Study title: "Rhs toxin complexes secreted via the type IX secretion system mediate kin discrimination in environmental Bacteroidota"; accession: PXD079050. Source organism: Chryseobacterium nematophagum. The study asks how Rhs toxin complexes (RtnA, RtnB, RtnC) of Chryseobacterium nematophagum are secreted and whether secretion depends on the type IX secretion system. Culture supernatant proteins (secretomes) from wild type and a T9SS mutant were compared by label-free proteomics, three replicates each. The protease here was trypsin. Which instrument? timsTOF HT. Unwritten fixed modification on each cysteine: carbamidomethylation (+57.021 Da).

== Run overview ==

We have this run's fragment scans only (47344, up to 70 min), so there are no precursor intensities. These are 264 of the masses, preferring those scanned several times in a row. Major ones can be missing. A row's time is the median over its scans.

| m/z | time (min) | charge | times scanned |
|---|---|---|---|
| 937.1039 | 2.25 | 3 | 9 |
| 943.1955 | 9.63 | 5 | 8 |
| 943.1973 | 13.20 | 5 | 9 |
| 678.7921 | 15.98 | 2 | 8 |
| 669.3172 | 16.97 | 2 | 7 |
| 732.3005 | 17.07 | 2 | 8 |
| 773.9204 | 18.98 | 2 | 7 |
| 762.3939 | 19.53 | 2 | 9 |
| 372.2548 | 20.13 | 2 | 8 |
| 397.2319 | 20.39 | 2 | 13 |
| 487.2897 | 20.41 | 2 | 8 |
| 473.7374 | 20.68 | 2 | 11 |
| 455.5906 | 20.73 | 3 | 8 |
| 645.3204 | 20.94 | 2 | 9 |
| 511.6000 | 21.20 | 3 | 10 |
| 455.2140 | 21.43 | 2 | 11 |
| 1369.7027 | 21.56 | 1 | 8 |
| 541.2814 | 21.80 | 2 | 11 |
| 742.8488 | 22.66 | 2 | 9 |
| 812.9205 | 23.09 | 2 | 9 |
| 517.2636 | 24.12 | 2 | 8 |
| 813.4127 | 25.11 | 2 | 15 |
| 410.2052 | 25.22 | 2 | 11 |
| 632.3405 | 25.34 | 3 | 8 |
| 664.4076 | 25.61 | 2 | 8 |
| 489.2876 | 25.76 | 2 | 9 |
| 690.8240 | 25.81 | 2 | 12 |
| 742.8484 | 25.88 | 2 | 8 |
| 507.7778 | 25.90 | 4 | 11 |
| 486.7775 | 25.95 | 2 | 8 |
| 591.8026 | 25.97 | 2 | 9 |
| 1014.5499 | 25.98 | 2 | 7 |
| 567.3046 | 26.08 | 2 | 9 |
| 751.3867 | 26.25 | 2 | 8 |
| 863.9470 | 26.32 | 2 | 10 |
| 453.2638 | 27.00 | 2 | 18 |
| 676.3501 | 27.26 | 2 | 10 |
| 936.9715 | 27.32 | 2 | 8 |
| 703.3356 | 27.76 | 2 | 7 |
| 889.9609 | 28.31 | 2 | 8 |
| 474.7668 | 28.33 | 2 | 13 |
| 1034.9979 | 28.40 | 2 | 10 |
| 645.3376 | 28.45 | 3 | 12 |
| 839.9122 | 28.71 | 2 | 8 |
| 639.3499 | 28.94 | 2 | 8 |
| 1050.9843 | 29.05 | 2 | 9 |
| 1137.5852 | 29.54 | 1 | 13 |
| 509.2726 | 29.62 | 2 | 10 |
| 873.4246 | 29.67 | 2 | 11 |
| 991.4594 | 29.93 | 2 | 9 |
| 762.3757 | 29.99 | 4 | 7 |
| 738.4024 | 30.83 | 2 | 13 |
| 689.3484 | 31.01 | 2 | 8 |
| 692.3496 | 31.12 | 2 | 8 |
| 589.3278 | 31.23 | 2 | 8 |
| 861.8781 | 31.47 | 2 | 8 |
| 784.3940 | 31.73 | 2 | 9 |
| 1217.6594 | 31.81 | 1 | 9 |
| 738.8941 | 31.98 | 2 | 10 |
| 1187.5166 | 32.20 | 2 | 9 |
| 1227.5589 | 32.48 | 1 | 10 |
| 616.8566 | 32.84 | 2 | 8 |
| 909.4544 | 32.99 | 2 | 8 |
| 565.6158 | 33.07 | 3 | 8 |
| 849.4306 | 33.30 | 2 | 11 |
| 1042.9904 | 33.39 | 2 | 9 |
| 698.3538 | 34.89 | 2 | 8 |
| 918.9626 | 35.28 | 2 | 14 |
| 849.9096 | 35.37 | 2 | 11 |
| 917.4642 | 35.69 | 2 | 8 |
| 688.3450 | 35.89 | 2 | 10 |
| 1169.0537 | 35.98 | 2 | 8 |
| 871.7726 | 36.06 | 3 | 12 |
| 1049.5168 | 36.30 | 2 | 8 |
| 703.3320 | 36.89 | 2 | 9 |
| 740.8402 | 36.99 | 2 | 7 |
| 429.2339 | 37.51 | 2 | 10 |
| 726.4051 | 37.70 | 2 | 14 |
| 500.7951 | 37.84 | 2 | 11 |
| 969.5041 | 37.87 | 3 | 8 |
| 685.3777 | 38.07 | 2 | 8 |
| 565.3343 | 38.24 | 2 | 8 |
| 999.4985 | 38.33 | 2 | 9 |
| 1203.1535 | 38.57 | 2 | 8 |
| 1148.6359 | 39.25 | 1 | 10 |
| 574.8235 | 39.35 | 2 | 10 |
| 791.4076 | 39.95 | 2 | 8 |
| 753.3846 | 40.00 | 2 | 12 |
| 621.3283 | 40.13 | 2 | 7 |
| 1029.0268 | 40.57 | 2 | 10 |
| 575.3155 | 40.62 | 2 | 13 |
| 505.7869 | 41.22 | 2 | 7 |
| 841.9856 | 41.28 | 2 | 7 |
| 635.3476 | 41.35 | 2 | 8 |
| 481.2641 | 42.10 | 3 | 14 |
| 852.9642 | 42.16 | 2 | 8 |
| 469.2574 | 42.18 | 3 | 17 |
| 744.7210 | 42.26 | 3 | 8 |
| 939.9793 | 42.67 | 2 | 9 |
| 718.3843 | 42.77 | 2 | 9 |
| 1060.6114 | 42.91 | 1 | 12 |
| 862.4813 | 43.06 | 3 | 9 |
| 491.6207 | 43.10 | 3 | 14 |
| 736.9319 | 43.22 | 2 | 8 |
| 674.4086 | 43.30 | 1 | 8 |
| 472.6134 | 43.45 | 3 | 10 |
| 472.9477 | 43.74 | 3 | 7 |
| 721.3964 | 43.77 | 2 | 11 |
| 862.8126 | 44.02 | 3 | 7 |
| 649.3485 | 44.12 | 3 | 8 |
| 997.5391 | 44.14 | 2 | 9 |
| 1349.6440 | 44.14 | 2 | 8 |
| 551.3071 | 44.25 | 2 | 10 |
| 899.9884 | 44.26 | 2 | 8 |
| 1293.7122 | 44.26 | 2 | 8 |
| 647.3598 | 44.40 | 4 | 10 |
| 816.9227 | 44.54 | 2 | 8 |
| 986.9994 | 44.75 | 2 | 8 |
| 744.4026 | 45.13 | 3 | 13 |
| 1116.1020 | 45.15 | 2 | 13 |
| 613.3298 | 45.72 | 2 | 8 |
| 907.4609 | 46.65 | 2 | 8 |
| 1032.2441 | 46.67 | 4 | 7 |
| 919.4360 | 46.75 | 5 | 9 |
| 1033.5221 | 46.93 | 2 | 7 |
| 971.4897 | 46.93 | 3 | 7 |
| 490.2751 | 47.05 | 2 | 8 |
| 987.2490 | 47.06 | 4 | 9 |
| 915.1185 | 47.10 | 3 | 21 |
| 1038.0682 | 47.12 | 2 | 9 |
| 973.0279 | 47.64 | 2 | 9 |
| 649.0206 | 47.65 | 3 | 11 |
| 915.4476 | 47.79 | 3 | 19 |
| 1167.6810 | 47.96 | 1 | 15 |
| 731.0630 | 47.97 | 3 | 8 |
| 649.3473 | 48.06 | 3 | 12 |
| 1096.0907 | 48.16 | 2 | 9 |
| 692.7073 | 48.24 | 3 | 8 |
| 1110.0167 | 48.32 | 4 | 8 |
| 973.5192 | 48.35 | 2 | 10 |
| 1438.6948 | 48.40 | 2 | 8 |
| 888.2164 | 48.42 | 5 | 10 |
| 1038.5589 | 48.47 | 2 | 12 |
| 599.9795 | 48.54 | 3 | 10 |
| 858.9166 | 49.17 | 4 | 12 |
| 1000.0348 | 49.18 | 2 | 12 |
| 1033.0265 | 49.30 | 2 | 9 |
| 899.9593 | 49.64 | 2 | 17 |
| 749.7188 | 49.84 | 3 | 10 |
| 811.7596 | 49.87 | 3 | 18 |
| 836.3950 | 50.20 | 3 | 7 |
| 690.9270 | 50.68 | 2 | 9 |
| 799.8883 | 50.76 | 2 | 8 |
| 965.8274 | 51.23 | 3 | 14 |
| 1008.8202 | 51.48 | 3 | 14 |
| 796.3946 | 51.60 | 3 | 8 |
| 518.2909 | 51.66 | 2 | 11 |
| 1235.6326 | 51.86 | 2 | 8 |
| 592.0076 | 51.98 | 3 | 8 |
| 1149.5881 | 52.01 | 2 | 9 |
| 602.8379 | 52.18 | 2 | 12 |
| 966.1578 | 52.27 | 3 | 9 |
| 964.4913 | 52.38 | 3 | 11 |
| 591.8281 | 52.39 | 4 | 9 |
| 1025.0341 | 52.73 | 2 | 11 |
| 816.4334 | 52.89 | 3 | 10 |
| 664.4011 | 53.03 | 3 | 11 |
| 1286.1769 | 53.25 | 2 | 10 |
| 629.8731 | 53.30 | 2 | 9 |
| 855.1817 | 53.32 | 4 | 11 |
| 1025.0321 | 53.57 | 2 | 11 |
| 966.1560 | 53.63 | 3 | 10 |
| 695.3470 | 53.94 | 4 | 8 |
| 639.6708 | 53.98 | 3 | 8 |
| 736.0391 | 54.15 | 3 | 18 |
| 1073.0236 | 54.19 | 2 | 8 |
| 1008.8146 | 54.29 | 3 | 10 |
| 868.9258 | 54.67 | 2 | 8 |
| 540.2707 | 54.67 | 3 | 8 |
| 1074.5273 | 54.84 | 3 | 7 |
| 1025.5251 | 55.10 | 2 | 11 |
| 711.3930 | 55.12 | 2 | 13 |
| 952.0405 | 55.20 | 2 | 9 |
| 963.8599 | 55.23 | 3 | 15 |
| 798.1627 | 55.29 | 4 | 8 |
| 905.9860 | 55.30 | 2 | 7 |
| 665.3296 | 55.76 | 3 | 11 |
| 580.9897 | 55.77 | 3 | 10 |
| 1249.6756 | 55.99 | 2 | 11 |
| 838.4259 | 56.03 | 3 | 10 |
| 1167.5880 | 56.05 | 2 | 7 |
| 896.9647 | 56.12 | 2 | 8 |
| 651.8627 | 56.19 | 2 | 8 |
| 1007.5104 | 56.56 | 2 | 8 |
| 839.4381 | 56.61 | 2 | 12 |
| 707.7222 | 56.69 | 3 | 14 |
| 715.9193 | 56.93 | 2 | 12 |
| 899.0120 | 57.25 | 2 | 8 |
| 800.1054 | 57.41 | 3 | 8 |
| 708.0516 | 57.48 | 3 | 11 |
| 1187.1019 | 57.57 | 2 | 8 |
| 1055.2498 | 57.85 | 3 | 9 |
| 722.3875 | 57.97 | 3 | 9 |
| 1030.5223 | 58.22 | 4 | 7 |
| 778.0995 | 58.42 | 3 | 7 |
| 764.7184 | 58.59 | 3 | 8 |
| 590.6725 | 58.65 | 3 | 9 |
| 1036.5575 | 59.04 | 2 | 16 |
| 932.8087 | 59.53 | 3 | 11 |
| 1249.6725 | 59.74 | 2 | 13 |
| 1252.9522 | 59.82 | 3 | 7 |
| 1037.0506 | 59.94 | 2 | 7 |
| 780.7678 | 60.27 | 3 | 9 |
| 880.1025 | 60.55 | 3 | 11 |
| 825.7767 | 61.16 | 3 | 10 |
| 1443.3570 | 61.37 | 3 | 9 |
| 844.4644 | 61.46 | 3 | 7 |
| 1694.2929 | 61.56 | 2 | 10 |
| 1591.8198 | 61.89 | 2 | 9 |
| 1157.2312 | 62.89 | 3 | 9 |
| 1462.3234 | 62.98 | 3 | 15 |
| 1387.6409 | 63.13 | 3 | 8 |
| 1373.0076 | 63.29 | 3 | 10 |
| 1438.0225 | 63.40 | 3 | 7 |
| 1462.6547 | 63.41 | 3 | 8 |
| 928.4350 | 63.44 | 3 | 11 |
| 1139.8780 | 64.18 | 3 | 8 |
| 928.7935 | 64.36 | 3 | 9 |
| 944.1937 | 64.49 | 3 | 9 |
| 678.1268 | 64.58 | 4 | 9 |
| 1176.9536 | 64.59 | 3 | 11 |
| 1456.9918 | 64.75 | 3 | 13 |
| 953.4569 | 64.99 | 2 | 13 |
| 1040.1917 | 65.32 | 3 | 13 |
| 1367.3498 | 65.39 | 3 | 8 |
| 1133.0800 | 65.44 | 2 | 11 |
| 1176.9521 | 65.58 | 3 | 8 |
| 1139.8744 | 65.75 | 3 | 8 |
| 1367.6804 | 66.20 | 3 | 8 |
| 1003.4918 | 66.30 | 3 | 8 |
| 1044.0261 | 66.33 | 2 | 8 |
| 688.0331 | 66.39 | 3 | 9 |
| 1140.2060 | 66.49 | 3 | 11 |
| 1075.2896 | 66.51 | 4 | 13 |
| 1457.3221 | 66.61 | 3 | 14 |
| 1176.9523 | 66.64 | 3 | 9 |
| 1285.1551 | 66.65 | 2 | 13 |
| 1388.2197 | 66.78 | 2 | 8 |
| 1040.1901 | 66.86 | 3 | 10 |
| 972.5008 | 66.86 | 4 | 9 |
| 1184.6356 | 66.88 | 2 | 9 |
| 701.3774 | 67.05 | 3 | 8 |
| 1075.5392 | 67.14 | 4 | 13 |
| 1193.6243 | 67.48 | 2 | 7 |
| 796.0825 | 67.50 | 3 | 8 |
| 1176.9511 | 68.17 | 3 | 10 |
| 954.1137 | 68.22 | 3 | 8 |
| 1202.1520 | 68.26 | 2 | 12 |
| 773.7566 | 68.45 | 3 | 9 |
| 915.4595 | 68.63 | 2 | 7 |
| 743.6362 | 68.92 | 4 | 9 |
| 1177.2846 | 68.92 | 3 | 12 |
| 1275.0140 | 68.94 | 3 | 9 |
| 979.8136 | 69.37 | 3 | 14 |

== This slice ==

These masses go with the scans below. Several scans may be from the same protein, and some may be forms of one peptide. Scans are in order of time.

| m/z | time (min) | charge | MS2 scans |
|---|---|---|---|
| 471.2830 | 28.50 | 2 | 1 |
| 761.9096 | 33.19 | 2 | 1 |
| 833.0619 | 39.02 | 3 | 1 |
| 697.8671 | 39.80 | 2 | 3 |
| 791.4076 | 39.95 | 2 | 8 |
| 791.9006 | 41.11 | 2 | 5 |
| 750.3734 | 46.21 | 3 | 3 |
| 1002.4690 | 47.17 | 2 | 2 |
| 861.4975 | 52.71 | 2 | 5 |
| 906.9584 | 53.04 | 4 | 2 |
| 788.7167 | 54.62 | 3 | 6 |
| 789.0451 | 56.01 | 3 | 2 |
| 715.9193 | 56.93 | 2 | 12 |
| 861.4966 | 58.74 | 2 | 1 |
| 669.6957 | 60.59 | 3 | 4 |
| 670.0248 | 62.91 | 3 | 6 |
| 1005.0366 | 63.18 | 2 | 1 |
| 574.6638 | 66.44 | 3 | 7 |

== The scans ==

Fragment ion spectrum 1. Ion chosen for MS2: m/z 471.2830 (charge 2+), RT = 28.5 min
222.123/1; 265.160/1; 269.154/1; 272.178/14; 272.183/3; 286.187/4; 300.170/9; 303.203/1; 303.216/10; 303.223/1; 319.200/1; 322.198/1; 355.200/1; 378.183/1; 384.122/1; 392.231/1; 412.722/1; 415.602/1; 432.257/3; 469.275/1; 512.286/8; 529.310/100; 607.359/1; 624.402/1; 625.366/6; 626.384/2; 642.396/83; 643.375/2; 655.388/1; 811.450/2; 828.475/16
Potential peptides:
- IWLPEKR (confidence 0.99)
Protein: Alpha/beta hydrolase (D1632_03905, A0A3M7LG72)
Assignments: {"y4++": 265.160, "a2": 272.178, "y2-NH3": 286.187, "b2": 300.170, "y2": 303.216, "int(PEK)": 355.200, "y3": 432.257, "y4-NH3": 512.286, "y4": 529.310, "y5-NH3": 625.366, "y5": 642.396, "y6-NH3": 811.450, "y6": 828.475}

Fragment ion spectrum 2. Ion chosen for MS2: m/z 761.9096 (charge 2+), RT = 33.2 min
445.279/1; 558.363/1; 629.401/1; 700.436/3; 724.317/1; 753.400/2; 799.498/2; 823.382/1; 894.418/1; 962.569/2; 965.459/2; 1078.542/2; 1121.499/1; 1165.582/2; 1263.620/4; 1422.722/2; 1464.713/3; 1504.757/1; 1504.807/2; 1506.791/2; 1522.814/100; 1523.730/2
Potential peptides:
- KTDSEYVAAINAIK (confidence 0.99)
Protein: Alpha/beta hydrolase (D1632_03905, A0A3M7LG72)
Assignments: {"y4": 445.279, "y5": 558.363, "y6": 629.401, "y7": 700.436, "b6": 724.317, "parent-NH3++": 753.400, "y8": 799.498, "b7": 823.382, "b8": 894.418, "y9": 962.569, "b9": 965.459, "b10": 1078.542, "b12": 1263.620, "parent": 1522.814}

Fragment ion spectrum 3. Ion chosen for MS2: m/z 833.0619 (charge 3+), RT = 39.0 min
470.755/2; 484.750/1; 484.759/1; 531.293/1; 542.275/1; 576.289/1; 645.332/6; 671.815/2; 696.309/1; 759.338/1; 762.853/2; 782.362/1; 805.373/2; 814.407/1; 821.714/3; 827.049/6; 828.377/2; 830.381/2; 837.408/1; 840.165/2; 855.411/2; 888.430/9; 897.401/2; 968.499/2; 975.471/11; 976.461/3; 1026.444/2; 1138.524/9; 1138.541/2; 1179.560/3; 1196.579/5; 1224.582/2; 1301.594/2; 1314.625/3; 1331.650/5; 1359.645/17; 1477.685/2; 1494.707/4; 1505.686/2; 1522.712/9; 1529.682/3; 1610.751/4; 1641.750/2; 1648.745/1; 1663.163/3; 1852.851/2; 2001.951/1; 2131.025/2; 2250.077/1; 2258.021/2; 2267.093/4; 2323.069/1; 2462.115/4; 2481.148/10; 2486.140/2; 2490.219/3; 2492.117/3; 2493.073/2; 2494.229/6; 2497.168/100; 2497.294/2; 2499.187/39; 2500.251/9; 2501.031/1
Potential peptides:
- NDHKVNFINNYYSGWNENIR (confidence 0.99)
Protein: Alpha/beta hydrolase (D1632_03905, A0A3M7LG72)
Assignments: {"b8++": 484.750, "y4": 531.293, "b5-H2O": 576.289, "y5": 645.332, "b11-NH3++": 671.815, "b13++": 805.373, "parent-H2O+++": 827.049, "b7-H2O": 837.408, "b7": 855.411, "y7": 888.430, "b8": 968.499, "y8": 975.471, "y9": 1138.524, "b10-NH3": 1179.560, "b10": 1196.579, "y10": 1301.594, "a11": 1331.650, "b11": 1359.645, "a12": 1494.707, "b12-NH3": 1505.686, "b12": 1522.712, "y12": 1529.682, "b14-H2O": 1648.745, "b15": 1852.851, "y17": 2131.025, "y18-H2O": 2250.077, "b19": 2323.069, "parent": 2497.168}

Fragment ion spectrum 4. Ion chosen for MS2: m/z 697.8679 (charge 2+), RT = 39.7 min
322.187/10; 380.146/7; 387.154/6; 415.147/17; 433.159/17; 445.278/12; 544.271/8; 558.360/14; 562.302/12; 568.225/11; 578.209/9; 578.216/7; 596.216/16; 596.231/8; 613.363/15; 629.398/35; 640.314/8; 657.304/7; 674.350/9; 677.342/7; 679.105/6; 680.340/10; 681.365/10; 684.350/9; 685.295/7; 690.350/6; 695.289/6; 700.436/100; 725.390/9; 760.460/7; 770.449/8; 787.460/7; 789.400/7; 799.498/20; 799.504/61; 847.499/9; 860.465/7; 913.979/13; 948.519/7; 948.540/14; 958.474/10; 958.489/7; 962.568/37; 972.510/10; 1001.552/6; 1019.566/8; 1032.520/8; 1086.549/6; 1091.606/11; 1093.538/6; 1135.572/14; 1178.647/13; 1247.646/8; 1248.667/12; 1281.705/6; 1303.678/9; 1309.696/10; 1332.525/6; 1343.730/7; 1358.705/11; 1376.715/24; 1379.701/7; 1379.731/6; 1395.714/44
Against scan 2, this peptide measures about 128.08 Da lighter. The peaks in common include scan 2's y4, y5, y6, y7, y8 and y9. Moved by the same mass: that scan's b7 to 695.289 (b6 here).
Potential peptides:
- TDSEYVAAINAIK (confidence 0.99)
Protein: Alpha/beta hydrolase (D1632_03905, A0A3M7LG72)
Assignments: {"int(SEY)": 380.146, "b4-H2O": 415.147, "b4": 433.159, "y4": 445.278, "y5": 558.360, "a5": 568.225, "b5-H2O": 578.209, "b5": 596.216, "y6": 629.398, "b6": 695.289, "y7": 700.436, "y8": 799.504, "y9": 962.568, "y10": 1091.606, "y11": 1178.647}

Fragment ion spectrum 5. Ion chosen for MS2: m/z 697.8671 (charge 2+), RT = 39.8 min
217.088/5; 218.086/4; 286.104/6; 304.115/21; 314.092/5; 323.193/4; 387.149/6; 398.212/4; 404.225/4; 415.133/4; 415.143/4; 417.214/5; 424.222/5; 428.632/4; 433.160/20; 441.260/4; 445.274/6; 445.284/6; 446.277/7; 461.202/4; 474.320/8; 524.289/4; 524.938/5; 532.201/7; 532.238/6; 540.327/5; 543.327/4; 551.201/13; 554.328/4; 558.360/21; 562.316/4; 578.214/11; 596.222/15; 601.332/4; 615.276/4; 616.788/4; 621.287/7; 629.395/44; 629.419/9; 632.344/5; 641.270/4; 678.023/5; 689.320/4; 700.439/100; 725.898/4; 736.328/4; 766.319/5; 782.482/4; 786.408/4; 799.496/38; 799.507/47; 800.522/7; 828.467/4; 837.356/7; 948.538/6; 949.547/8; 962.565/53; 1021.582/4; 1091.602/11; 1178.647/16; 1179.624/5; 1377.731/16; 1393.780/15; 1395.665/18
The same precursor as scan 4 and at about the same time. Recurring here: that scan's y4, y5, y6, y7, y8, y9, y10 and y11.
Potential peptides:
- TDSEYVAAINAIK (confidence 0.99)
Protein: Alpha/beta hydrolase (D1632_03905, A0A3M7LG72)
Assignments: {"b3-H2O": 286.104, "b3": 304.115, "b4-H2O": 415.143, "b4": 433.160, "y4": 445.274, "y5": 558.360, "b5-H2O": 578.214, "b5": 596.222, "y6": 629.395, "y7": 700.439, "b7": 766.319, "y8-NH3": 782.482, "y8": 799.507, "b8": 837.356, "y9": 962.565, "y10": 1091.602, "y11": 1178.647}

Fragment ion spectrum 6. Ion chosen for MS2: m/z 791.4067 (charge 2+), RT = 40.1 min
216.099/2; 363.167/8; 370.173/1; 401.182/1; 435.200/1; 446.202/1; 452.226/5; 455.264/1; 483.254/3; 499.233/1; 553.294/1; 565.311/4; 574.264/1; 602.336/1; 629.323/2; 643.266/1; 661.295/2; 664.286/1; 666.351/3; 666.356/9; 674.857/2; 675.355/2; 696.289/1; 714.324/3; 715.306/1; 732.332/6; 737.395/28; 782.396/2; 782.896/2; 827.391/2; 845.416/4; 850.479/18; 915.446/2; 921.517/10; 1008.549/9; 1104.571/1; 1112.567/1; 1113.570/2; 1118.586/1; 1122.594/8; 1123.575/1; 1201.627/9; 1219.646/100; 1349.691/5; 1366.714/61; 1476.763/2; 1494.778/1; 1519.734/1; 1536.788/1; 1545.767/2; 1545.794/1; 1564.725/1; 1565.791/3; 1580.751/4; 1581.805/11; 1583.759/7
Potential peptides:
- SQFPNSAIATINYR (confidence 0.99)
Protein: Alpha/beta hydrolase (D1632_03905, A0A3M7LG72)
Assignments: {"b2": 216.099, "b3": 363.167, "int(PNSA)": 370.173, "y3-NH3": 435.200, "int(FPNS)": 446.202, "y3": 452.226, "int(PNSAI)": 483.254, "y4": 565.311, "b5": 574.264, "b6": 661.295, "y5": 666.356, "y12-H2O++": 674.857, "y12-H2O++ isotope": 675.355, "b7-H2O": 714.324, "b7-NH3": 715.306, "b7": 732.332, "y6": 737.395, "parent-H2O++": 782.396, "parent-NH3++": 782.896, "b8": 845.416, "y7": 850.479, "y8": 921.517, "y9": 1008.549, "b11-H2O": 1112.567, "b11-NH3": 1113.570, "y10": 1122.594, "y11-H2O": 1201.627, "y11": 1219.646, "y12-NH3": 1349.691, "y12": 1366.714, "y13-H2O": 1476.763, "y13": 1494.778, "parent": 1581.805}

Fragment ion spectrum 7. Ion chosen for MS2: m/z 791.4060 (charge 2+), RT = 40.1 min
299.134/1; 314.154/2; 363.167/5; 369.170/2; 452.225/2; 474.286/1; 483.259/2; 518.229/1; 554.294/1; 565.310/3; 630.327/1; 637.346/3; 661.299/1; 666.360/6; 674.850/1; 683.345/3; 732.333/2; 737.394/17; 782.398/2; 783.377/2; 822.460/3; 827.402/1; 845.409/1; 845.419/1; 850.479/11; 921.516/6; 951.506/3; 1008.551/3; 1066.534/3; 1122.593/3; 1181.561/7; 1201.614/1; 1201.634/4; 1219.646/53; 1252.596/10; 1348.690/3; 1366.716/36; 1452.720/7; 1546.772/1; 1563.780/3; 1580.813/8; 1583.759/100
The same precursor as scan 6 and at about the same time. Shared peaks include scan 6's y5, y6, y7, y8, y9, y10, y11 and y12.
Potential peptides:
- SQFPNSAIATINYR (confidence 0.99)
Protein: Alpha/beta hydrolase (D1632_03905, A0A3M7LG72)
Assignments: {"int(PNS)": 299.134, "b3": 363.167, "y3": 452.225, "int(PNSAI)": 483.259, "int(PNSAIA)": 554.294, "y4": 565.310, "b6": 661.299, "y5": 666.360, "y12-H2O++": 674.850, "b7": 732.333, "y6": 737.394, "parent-H2O++": 782.398, "b8-H2O": 827.402, "b8": 845.419, "y7": 850.479, "y8": 921.516, "y9": 1008.551, "y10": 1122.593, "y11-H2O": 1201.634, "y11": 1219.646, "y12": 1366.716}
Another precursor seems to contribute: MSLADDEGKYWLR, 2+, precursor 792.38. Ions: y3 474.286, b5 518.229, y4 637.346, y6 822.460, y7 951.506, y8 1066.534, y9 1181.561, y10 1252.596, y12 1452.720

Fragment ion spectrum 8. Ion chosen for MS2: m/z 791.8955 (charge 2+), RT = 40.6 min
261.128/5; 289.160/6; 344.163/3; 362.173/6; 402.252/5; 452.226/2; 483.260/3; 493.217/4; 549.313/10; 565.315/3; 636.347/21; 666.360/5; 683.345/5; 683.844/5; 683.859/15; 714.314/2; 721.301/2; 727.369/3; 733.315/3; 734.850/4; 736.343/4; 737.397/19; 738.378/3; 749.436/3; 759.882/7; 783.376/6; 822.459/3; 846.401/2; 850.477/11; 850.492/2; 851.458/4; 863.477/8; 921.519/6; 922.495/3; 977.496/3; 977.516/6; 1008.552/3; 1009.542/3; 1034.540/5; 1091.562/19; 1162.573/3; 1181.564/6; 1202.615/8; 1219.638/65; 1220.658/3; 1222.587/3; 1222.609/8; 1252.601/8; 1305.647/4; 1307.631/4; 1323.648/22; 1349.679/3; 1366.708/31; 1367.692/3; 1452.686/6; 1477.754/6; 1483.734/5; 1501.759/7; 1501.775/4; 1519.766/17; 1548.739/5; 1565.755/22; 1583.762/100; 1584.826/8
Relative to scan 6, this peptide measures about 0.98 Da heavier. Recurring here: scan 6's y4, y5, y6, y7, y8, y9, y11 and y12. Moved by the same mass: that scan's b7 to 733.315, b8 to 846.401.
Potential peptides:
- SQ[Deamidated]FPNSAIATINYR (confidence 0.95)
Protein: Alpha/beta hydrolase (D1632_03905, A0A3M7LG72)
Assignments: {"y3": 452.226, "int(PNSAI)": 483.260, "y4": 565.315, "y5": 666.360, "y12++": 683.859, "b7": 733.315, "y6": 737.397, "parent-NH3++": 783.376, "b8": 846.401, "y7": 850.477, "y8": 921.519, "y9": 1008.552, "y11-NH3": 1202.615, "y11": 1219.638, "y12-NH3": 1349.679, "y12": 1366.708, "y13-H2O": 1477.754}

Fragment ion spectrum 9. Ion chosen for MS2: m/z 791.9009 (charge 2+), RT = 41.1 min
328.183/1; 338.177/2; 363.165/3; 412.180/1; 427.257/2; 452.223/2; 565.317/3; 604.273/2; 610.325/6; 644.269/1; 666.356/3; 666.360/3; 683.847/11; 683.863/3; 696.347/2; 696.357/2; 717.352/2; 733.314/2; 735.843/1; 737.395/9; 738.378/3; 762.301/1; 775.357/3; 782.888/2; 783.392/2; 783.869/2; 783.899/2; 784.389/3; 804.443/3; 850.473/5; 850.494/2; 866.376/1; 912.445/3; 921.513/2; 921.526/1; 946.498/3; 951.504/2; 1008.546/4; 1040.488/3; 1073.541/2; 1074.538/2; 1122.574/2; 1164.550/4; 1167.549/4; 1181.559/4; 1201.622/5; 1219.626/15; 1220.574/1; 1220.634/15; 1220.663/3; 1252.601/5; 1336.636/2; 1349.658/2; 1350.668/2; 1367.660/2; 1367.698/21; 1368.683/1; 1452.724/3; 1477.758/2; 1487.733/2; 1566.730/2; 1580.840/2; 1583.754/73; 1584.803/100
Same precursor as scan 8. Recurring here: scan 8's y4, y5, y6, y7, y8, y9, y11 and y12++.
Potential peptides:
- SQ[Deamidated]FPNSAIATINYR (confidence 0.65)
- SQFPN[Deamidated]SAIATINYR (confidence 0.10)
- SQFPNSAIATINYR as its M+1 isotope (confidence 0.05)
Protein: Alpha/beta hydrolase (D1632_03905, A0A3M7LG72)
Assignments for the first candidate: {"y2": 338.177, "y3": 452.223, "y4": 565.317, "y11++": 610.325, "b6-H2O": 644.269, "y5": 666.356, "y12++": 683.863, "b7": 733.314, "y6": 737.395, "parent-H2O++": 782.888, "parent-NH3++": 783.392, "parent-NH3++ isotope": 783.899, "y7": 850.473, "y8": 921.513, "y9": 1008.546, "y10": 1122.574, "y11-H2O": 1201.622, "y11": 1219.626, "y11 isotope": 1220.634, "y12-NH3": 1349.658, "y12-NH3 isotope": 1350.668, "y13-H2O": 1477.758}

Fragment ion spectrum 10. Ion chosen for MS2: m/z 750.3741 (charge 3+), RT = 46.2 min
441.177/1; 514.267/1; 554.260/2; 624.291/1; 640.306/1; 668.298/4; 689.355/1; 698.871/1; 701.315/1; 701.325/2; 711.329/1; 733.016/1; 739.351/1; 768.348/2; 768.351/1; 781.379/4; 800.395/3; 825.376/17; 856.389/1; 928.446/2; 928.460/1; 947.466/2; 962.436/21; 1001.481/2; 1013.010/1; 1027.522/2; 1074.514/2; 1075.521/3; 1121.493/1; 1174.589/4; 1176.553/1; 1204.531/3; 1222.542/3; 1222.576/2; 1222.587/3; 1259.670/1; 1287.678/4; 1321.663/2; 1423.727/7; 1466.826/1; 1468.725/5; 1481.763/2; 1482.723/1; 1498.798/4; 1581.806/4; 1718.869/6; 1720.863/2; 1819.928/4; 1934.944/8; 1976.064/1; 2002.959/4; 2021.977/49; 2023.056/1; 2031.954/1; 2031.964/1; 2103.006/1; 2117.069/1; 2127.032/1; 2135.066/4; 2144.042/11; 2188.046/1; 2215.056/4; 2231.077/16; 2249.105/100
Potential peptides:
- NISDTHLFVFIHGGSFTGGDK (confidence 0.99)
Protein: Alpha/beta hydrolase (D1632_03905, A0A3M7LG72)
Assignments: {"int(SDTH)": 441.177, "b9++": 514.267, "y6": 624.291, "a6": 640.306, "b6": 668.298, "y7": 711.329, "y8": 768.351, "b7": 781.379, "y9": 825.376, "b8": 928.446, "b17-H2O++": 928.460, "y10": 962.436, "b9": 1027.522, "y11": 1075.521, "b10": 1174.589, "y12": 1222.587, "b11": 1287.678, "y13": 1321.663, "y14": 1468.725, "b13": 1481.763, "y15": 1581.806, "y16": 1718.869, "y17": 1819.928, "y18": 1934.944, "y19": 2021.977, "b20": 2103.006, "y20-H2O": 2117.069, "y20": 2135.066, "parent": 2249.105}

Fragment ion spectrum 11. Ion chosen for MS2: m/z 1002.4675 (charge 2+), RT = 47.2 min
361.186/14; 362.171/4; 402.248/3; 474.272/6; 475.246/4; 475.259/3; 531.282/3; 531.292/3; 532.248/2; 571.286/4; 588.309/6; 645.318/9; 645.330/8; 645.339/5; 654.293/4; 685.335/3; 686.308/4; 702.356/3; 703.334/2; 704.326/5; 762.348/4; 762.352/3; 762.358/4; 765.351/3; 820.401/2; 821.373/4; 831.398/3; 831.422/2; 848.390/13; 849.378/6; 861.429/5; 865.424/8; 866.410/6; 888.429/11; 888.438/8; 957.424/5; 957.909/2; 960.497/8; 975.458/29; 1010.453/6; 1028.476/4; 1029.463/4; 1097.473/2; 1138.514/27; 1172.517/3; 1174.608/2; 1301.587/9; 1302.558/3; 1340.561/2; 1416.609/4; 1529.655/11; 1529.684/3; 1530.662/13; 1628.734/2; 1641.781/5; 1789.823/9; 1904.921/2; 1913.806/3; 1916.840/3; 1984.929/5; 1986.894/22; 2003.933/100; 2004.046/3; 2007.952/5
Relative to scan 3, the neutral mass is about 493.24 Da lighter. Recurring here: that scan's y4, y5, y7, y8, y9 and y10. Shifted by that mass: scan 3's b10 to 703.334 (b6 here), b11 to 866.410 (b7 here), b12 to 1029.463 (b8 here).
Potential peptides:
- VNFINN[Deamidated]YYSGWNENIR (confidence 0.90)
Protein: Alpha/beta hydrolase (D1632_03905, A0A3M7LG72)
Assignments: {"b3": 361.186, "y3": 402.248, "b4": 474.272, "y4": 531.292, "b5-NH3": 571.286, "b5": 588.309, "y5": 645.330, "b6-H2O": 685.335, "b6-NH3": 686.308, "b6": 703.334, "y6": 831.422, "b7-H2O": 848.390, "b7-NH3": 849.378, "b7": 866.410, "y7": 888.429, "y8": 975.458, "b8": 1029.463, "y9": 1138.514, "y10": 1301.587, "y11": 1416.609, "y12": 1530.662}

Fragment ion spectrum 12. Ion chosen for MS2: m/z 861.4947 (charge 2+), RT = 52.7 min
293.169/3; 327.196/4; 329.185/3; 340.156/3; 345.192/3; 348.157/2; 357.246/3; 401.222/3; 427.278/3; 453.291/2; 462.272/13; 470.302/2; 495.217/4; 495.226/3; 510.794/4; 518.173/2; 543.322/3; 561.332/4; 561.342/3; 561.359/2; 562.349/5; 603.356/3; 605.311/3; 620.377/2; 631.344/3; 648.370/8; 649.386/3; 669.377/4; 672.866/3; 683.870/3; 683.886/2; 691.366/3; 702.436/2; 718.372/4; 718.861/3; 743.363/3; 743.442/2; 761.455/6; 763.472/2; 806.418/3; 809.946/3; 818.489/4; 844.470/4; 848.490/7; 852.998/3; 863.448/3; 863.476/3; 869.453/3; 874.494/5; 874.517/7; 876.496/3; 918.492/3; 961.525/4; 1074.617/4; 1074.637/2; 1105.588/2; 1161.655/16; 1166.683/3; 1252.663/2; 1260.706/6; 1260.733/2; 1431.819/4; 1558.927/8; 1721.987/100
Potential peptides:
- YKAVVSLSGFAEIIPK (confidence 0.99)
Protein: Alpha/beta hydrolase (D1632_03905, A0A3M7LG72)
Assignments: {"b3-H2O": 345.192, "int(FAE)": 348.157, "y3": 357.246, "b4": 462.272, "b5-H2O": 543.322, "b5": 561.342, "a6": 620.377, "b6-NH3": 631.344, "b6": 648.370, "b7-H2O": 743.442, "b7": 761.455, "b8": 848.490, "parent-NH3++": 852.998, "y8": 874.494, "y9": 961.525, "y10": 1074.617, "b11-H2O": 1105.588, "y11": 1161.655, "b12": 1252.663, "y12": 1260.733, "y15": 1558.927, "parent": 1721.987}

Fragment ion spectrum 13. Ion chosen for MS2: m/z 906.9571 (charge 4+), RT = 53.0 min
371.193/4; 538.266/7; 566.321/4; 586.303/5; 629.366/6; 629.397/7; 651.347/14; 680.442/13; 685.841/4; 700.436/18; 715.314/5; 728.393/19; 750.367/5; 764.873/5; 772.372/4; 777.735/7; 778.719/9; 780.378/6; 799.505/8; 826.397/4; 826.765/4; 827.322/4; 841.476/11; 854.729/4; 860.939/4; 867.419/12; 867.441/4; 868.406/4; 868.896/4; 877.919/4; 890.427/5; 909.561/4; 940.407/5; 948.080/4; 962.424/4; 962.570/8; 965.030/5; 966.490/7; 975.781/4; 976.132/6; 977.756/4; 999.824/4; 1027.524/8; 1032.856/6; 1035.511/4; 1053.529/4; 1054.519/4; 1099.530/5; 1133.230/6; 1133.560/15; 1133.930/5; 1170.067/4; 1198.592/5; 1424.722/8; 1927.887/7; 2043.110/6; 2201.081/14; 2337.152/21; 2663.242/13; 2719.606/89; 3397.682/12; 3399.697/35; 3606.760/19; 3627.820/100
Relative to scan 10, the neutral mass is about 1375.70 Da heavier. Recurring here: scan 10's b9. Shifted by that mass: scan 10's y9 to 2201.081 (y22 here), y19 to 3397.682 (y32 here).
Potential peptides:
- NISDTHLFVFIHGGSFTGGDKTDSEYVAAINAIK (confidence 0.60)
Protein: Alpha/beta hydrolase (D1632_03905, A0A3M7LG72), if the peptide is right
Assignments: {"y6": 629.397, "y7": 700.436, "y8": 799.505, "y17-H2O++": 867.441, "y9": 962.570, "b9": 1027.524, "y20-NH3++": 1035.511, "y32+++": 1133.230, "y32+++ isotope": 1133.560, "b12": 1424.722, "y22": 2201.081, "b25": 2663.242, "y32": 3397.682}

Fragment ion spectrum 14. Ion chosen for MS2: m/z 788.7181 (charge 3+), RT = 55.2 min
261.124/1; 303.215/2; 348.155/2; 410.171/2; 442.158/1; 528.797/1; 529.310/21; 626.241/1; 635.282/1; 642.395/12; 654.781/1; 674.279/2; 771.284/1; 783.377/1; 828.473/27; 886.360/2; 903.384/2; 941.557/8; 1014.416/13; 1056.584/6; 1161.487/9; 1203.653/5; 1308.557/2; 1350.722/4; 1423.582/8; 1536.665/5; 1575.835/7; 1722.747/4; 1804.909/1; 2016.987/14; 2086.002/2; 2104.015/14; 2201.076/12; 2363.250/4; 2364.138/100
Relative to scan 1, this peptide measures about 1422.58 Da heavier. Shared peaks include that scan's y2, y4, y5 and y6. Shifted by that mass: scan 1's b2 to 1722.747 (b14 here).
Potential peptides:
- YPSPDNDPQFFDIWLPEKR (confidence 0.99)
Protein: Alpha/beta hydrolase (D1632_03905, A0A3M7LG72)
Assignments: {"b2": 261.124, "y2": 303.215, "b3": 348.155, "int(FFD)": 410.171, "int(PDND)": 442.158, "y8++": 528.797, "y4": 529.310, "int(PSPDND)": 626.241, "int(PQFFD)": 635.282, "y5": 642.395, "b6": 674.279, "y6": 828.473, "b8": 886.360, "y7": 941.557, "b9": 1014.416, "y8": 1056.584, "b10": 1161.487, "y9": 1203.653, "b11": 1308.557, "y10": 1350.722, "b12": 1423.582, "b13": 1536.665, "y12": 1575.835, "b14": 1722.747, "y14": 1804.909, "y16": 2016.987, "y17-H2O": 2086.002, "y17": 2104.015, "y18": 2201.076, "parent": 2364.138}

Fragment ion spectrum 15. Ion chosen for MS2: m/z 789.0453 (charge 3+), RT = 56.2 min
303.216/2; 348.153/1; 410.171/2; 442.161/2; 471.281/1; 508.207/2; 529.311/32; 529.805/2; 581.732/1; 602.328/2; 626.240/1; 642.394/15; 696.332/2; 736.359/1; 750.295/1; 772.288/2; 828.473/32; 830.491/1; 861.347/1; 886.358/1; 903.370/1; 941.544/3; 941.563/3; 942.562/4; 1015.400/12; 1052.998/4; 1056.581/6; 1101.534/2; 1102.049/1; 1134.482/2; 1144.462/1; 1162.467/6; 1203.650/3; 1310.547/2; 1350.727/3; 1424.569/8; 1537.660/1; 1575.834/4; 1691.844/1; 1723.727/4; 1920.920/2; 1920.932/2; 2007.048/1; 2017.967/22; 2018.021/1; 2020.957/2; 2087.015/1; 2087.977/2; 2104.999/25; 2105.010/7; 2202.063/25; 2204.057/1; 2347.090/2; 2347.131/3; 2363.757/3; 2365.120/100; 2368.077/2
Against scan 14, the neutral mass is about 0.98 Da heavier. Recurring here: that scan's y4, y5, y6, y7, y8, y9, y10 and y12. Moved by the same mass: that scan's b9 to 1015.400, b10 to 1162.467, b12 to 1424.569, b13 to 1537.660, b14 to 1723.727.
Potential peptides:
- YPSPDN[Deamidated]DPQFFDIWLPEKR (confidence 0.65)
- YPSPDNDPQ[Deamidated]FFDIWLPEKR (confidence 0.25)
Too few site-determining ions to place the modification firmly.
Protein: Alpha/beta hydrolase (D1632_03905, A0A3M7LG72)
Assignments for the first candidate: {"y2": 303.216, "b3": 348.153, "int(FFD)": 410.171, "y7++": 471.281, "y4": 529.311, "y9++": 602.328, "y5": 642.394, "b7-H2O": 772.288, "y6": 828.473, "y7": 941.563, "b9": 1015.400, "y17++": 1052.998, "y8": 1056.581, "y18++": 1101.534, "a10": 1134.482, "b10-H2O": 1144.462, "b10": 1162.467, "y9": 1203.650, "y10": 1350.727, "b12": 1424.569, "b13": 1537.660, "y12": 1575.834, "b14": 1723.727, "y15": 1920.920, "y16": 2017.967, "y17-H2O": 2087.015, "y17-NH3": 2087.977, "y17": 2104.999, "y18": 2202.063, "parent": 2365.120}

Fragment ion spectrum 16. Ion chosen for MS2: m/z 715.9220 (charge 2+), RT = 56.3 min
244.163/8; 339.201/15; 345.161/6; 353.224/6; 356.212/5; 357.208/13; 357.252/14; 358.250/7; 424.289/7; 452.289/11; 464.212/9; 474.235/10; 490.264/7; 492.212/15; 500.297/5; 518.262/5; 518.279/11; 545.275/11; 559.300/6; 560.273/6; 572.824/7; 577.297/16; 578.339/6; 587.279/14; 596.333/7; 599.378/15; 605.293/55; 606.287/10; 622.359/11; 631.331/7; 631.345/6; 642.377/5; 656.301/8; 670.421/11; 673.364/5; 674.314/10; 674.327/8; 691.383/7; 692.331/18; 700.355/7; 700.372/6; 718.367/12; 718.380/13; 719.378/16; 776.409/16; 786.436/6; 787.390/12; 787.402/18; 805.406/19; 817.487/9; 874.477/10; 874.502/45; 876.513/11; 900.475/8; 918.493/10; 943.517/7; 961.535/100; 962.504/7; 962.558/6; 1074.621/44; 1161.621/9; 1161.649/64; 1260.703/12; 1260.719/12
Relative to scan 12, this peptide measures about 291.15 Da lighter. The peaks in common include scan 12's y3, y8, y9, y10, y11 and y12.
Potential peptides:
- AVVSLSGFAEIIPK (confidence 0.99)
Protein: Alpha/beta hydrolase (D1632_03905, A0A3M7LG72)
Assignments: {"y2": 244.163, "b4-H2O": 339.201, "b4": 357.208, "y3": 357.252, "b5-H2O": 452.289, "y11-NH3++": 572.824, "b7-H2O": 596.333, "y5": 599.378, "y12-NH3++": 622.359, "y6": 670.421, "y7": 817.487, "y8": 874.502, "y9-H2O": 943.517, "y9": 961.535, "y10": 1074.621, "y11": 1161.649, "y12": 1260.719}

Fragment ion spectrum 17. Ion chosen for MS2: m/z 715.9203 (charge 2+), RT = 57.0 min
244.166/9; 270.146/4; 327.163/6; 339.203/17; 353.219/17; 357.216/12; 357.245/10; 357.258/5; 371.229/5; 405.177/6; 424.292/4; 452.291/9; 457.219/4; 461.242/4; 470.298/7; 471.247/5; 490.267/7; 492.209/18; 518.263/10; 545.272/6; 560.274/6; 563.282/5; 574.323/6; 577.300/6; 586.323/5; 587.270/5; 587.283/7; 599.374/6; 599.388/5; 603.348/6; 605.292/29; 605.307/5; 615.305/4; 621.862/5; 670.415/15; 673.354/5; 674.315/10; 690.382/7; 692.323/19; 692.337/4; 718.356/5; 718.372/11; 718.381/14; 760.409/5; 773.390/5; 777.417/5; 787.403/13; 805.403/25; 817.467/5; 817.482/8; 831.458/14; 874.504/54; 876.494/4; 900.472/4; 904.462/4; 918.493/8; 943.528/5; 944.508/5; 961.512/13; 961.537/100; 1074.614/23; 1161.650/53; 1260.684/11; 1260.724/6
The same precursor as scan 16. Shared peaks include that scan's y5, y6, y7, y8, y9, y10, y11 and y12.
Potential peptides:
- AVVSLSGFAEIIPK (confidence 0.99)
Protein: Alpha/beta hydrolase (D1632_03905, A0A3M7LG72)
Assignments: {"y2": 244.166, "b4-H2O": 339.203, "b4": 357.216, "y3": 357.245, "int(GFAE)": 405.177, "b5-H2O": 452.291, "int(FAEI)": 461.242, "b5": 470.298, "y5": 599.374, "y12-H2O++": 621.862, "y6": 670.415, "y7": 817.482, "y8": 874.504, "y9-H2O": 943.528, "y9-NH3": 944.508, "b10": 961.512, "y9": 961.537, "y10": 1074.614, "y11": 1161.650, "y12": 1260.724}

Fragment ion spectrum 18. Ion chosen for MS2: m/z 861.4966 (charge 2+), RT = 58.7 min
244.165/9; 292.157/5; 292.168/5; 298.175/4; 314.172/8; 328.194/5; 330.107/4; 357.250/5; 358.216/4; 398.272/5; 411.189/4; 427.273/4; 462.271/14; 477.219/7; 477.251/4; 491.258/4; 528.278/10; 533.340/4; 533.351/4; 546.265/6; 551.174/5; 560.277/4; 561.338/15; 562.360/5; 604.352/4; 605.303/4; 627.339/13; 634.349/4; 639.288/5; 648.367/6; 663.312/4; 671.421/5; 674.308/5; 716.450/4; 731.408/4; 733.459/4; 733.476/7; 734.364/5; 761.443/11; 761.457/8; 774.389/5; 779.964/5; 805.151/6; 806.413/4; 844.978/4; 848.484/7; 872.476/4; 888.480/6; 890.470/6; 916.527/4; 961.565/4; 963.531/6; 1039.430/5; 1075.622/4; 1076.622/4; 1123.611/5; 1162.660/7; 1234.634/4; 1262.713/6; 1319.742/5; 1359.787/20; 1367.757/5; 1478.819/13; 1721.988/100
The same precursor as scan 12, but 6 min later. Recurring here: scan 12's b4, b5, b6, b7, b8 and y3.
Potential peptides:
- YKAVVSLSGFAEIIPK (confidence 0.99)
Protein: Alpha/beta hydrolase (D1632_03905, A0A3M7LG72)
Assignments: {"y2": 244.165, "b2": 292.168, "int(AEI)": 314.172, "y3": 357.250, "int(KAVV)": 398.272, "b4": 462.271, "a5": 533.340, "b5": 561.338, "b6": 648.367, "b14-NH3++": 731.408, "a7": 733.459, "b7": 761.457, "y15++": 779.964, "b8": 848.484, "b9-NH3": 888.480, "b11": 1123.611, "b12-H2O": 1234.634, "y13": 1359.787, "b14": 1478.819, "parent": 1721.988}

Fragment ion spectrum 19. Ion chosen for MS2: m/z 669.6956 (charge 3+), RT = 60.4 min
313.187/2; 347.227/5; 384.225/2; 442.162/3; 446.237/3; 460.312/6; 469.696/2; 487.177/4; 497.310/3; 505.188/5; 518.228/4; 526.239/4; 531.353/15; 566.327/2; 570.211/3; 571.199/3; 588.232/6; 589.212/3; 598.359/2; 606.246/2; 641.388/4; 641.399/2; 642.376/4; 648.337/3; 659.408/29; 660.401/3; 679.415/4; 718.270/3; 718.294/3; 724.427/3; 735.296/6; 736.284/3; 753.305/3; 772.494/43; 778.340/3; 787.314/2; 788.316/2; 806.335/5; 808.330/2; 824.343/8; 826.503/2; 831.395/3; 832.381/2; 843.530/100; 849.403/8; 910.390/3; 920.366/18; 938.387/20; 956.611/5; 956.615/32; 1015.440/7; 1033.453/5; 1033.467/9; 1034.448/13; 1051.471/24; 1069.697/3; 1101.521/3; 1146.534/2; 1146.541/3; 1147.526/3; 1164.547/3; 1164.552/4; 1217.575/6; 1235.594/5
Potential peptides:
- SDSNTTFANLIALQALTVK (confidence 0.99)
Protein: Alpha/beta hydrolase (D1632_03905, A0A3M7LG72)
Assignments: {"int(ALQ)": 313.187, "y3": 347.227, "int(ALQA)": 384.225, "int(FANL)": 446.237, "y4": 460.312, "b5-H2O": 487.177, "b5": 505.188, "y5": 531.353, "b6-H2O": 588.232, "b6-NH3": 589.212, "y6-H2O": 641.399, "y6-NH3": 642.376, "y6": 659.408, "b7-H2O": 735.296, "b7-NH3": 736.284, "b7": 753.305, "y7": 772.494, "b8-H2O": 806.335, "b8": 824.343, "y8-NH3": 826.503, "y8": 843.530, "a9": 910.390, "b9-H2O": 920.366, "b9": 938.387, "y9": 956.615, "b10-H2O": 1033.453, "b10-NH3": 1034.448, "b10": 1051.471, "y10": 1069.697, "b11-H2O": 1146.541, "b11-NH3": 1147.526, "b11": 1164.552, "b12-H2O": 1217.575, "b12": 1235.594}

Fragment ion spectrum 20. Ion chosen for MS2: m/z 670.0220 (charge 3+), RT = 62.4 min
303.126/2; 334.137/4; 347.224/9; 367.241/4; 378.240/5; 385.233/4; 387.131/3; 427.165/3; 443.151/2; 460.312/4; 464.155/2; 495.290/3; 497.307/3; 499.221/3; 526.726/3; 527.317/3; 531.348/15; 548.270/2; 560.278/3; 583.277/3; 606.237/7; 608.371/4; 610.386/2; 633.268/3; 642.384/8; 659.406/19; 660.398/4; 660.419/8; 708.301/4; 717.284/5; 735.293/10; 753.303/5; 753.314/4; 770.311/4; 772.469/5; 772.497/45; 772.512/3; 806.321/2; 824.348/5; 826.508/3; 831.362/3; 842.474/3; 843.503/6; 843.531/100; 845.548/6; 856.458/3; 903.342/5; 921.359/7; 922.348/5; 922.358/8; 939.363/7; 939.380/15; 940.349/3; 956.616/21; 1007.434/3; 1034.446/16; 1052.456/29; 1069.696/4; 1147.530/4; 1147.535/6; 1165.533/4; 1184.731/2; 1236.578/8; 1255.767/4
Relative to scan 19, the neutral mass is about 0.98 Da heavier. The peaks in common include that scan's y3, y4, y5, y6, y7, y8, y9 and y10. Shifted by that mass: that scan's b9 to 939.363, b10 to 1052.456, b11 to 1165.533, b12 to 1236.578.
Potential peptides:
- SDSNTTFAN[Deamidated]LIALQALTVK (confidence 0.99)
Protein: Alpha/beta hydrolase (D1632_03905, A0A3M7LG72)
Assignments: {"y3": 347.224, "y7-NH3++": 378.240, "y4": 460.312, "y5": 531.348, "b6": 606.237, "y6-NH3": 642.384, "y6": 659.406, "b7-H2O": 735.293, "b7": 753.303, "y7": 772.497, "b8-H2O": 806.321, "b8": 824.348, "y8-NH3": 826.508, "y8": 843.531, "b9-H2O": 921.359, "b9-NH3": 922.348, "b9-H2O isotope": 922.358, "b9": 939.363, "y9": 956.616, "b10-H2O": 1034.446, "b10": 1052.456, "y10": 1069.696, "b11-H2O": 1147.530, "b11": 1165.533, "y11": 1184.731, "b12": 1236.578, "y12": 1255.767}

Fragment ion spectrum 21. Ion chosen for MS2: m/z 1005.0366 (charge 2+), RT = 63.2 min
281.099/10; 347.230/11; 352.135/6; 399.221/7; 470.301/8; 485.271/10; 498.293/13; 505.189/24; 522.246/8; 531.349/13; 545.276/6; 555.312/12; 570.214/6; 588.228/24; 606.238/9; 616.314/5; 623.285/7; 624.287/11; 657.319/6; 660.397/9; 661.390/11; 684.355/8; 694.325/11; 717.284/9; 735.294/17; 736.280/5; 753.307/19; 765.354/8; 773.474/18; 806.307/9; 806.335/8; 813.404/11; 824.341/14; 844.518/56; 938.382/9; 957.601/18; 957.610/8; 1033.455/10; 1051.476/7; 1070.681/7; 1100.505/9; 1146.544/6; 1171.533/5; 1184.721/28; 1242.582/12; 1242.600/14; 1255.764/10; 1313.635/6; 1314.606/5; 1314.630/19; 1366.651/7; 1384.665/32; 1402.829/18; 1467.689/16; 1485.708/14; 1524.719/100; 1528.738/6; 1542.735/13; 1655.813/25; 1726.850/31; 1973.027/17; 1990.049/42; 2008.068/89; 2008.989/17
Potential peptides:
- SDSNTTFANLIALQ[Deamidated]ALTVK as its M+1 isotope (confidence 0.90)
Protein: Alpha/beta hydrolase (D1632_03905, A0A3M7LG72)
Assignments: {"y3": 347.230, "y9-H2O++": 470.301, "b5": 505.189, "y5": 531.349, "b6-H2O": 588.228, "b6": 606.238, "y6": 660.397, "b7-H2O": 735.294, "b7-NH3": 736.280, "b7": 753.307, "y7": 773.474, "b8-H2O": 806.335, "b8": 824.341, "y8": 844.518, "b9": 938.382, "y9": 957.601, "b10-H2O": 1033.455, "b10": 1051.476, "y10": 1070.681, "b11-H2O": 1146.544, "y11": 1184.721, "y12": 1255.764, "y13": 1402.829, "parent": 2008.068}

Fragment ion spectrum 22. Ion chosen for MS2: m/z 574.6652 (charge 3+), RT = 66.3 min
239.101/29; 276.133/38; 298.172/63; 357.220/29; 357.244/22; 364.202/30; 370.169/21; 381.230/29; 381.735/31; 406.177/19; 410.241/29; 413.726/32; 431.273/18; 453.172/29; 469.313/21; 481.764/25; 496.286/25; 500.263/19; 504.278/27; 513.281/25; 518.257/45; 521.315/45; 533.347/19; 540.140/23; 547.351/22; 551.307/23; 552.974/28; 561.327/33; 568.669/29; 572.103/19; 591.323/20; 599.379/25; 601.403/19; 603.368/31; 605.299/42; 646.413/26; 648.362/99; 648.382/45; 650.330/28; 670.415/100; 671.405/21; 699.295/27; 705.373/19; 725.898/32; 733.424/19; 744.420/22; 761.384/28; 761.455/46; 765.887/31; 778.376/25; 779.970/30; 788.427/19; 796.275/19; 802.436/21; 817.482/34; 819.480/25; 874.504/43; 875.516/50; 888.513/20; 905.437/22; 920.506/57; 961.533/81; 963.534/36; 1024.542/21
The same neutral mass as scan 12, at another charge, but 14 min later. The peaks in common include that scan's b6, b7, y3, y8 and y9.
Potential peptides:
- YKAVVSLSGFAEIIPK (confidence 0.99)
Protein: Alpha/beta hydrolase (D1632_03905, A0A3M7LG72)
Assignments: {"int(GFA)": 276.133, "y3": 357.244, "b7++": 381.230, "parent-H2O+++": 568.669, "y5": 599.379, "b6": 648.362, "y6": 670.415, "y13-H2O++": 671.405, "b7-NH3": 744.420, "b7": 761.455, "y15++": 779.970, "y7": 817.482, "y8": 874.504, "y9": 961.533}

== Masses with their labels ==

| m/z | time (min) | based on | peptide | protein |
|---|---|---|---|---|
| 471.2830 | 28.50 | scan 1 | IWLPEKR | Alpha/beta hydrolase (A0A3M7LG72) |
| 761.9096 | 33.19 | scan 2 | KTDSEYVAAINAIK | Alpha/beta hydrolase (A0A3M7LG72) |
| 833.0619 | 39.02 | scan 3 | NDHKVNFINNYYSGWNENIR | Alpha/beta hydrolase (A0A3M7LG72) |
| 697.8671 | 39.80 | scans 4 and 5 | TDSEYVAAINAIK | Alpha/beta hydrolase (A0A3M7LG72) |
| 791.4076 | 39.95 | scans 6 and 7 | SQFPNSAIATINYR | Alpha/beta hydrolase (A0A3M7LG72) |
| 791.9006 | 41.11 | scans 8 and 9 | SQ[Deamidated]FPNSAIATINYR | Alpha/beta hydrolase (A0A3M7LG72) |
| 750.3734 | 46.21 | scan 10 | NISDTHLFVFIHGGSFTGGDK | Alpha/beta hydrolase (A0A3M7LG72) |
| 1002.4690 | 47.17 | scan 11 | VNFINN[Deamidated]YYSGWNENIR | Alpha/beta hydrolase (A0A3M7LG72) |
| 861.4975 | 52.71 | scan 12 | YKAVVSLSGFAEIIPK | Alpha/beta hydrolase (A0A3M7LG72) |
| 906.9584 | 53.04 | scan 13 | NISDTHLFVFIHGGSFTGGDKTDSEYVAAINAIK (uncertain) | Alpha/beta hydrolase (A0A3M7LG72), if the peptide is right |
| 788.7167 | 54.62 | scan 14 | YPSPDNDPQFFDIWLPEKR | Alpha/beta hydrolase (A0A3M7LG72) |
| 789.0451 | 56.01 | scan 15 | YPSPDN[Deamidated]DPQFFDIWLPEKR (site uncertain) | Alpha/beta hydrolase (A0A3M7LG72) |
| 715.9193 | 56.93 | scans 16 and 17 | AVVSLSGFAEIIPK | Alpha/beta hydrolase (A0A3M7LG72) |
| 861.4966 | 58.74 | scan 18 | YKAVVSLSGFAEIIPK | Alpha/beta hydrolase (A0A3M7LG72) |
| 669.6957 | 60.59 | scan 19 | SDSNTTFANLIALQALTVK | Alpha/beta hydrolase (A0A3M7LG72) |
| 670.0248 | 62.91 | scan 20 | SDSNTTFAN[Deamidated]LIALQALTVK | Alpha/beta hydrolase (A0A3M7LG72) |
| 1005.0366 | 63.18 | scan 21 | SDSNTTFANLIALQ[Deamidated]ALTVK as its M+1 isotope | Alpha/beta hydrolase (A0A3M7LG72) |
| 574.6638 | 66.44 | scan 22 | YKAVVSLSGFAEIIPK | Alpha/beta hydrolase (A0A3M7LG72) |

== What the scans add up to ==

- Scans 1, 2, 3, 4, 5, 6, 7, 8, 9, 10, 11, 12, 14, 15, 16, 17, 18, 19, 20, 21 and 22: 11 peptides of Alpha/beta hydrolase (D1632_03905, A0A3M7LG72). These scans cover residues 39-125 and 189-223 of its 315 residues. Scan 13 may belong here too.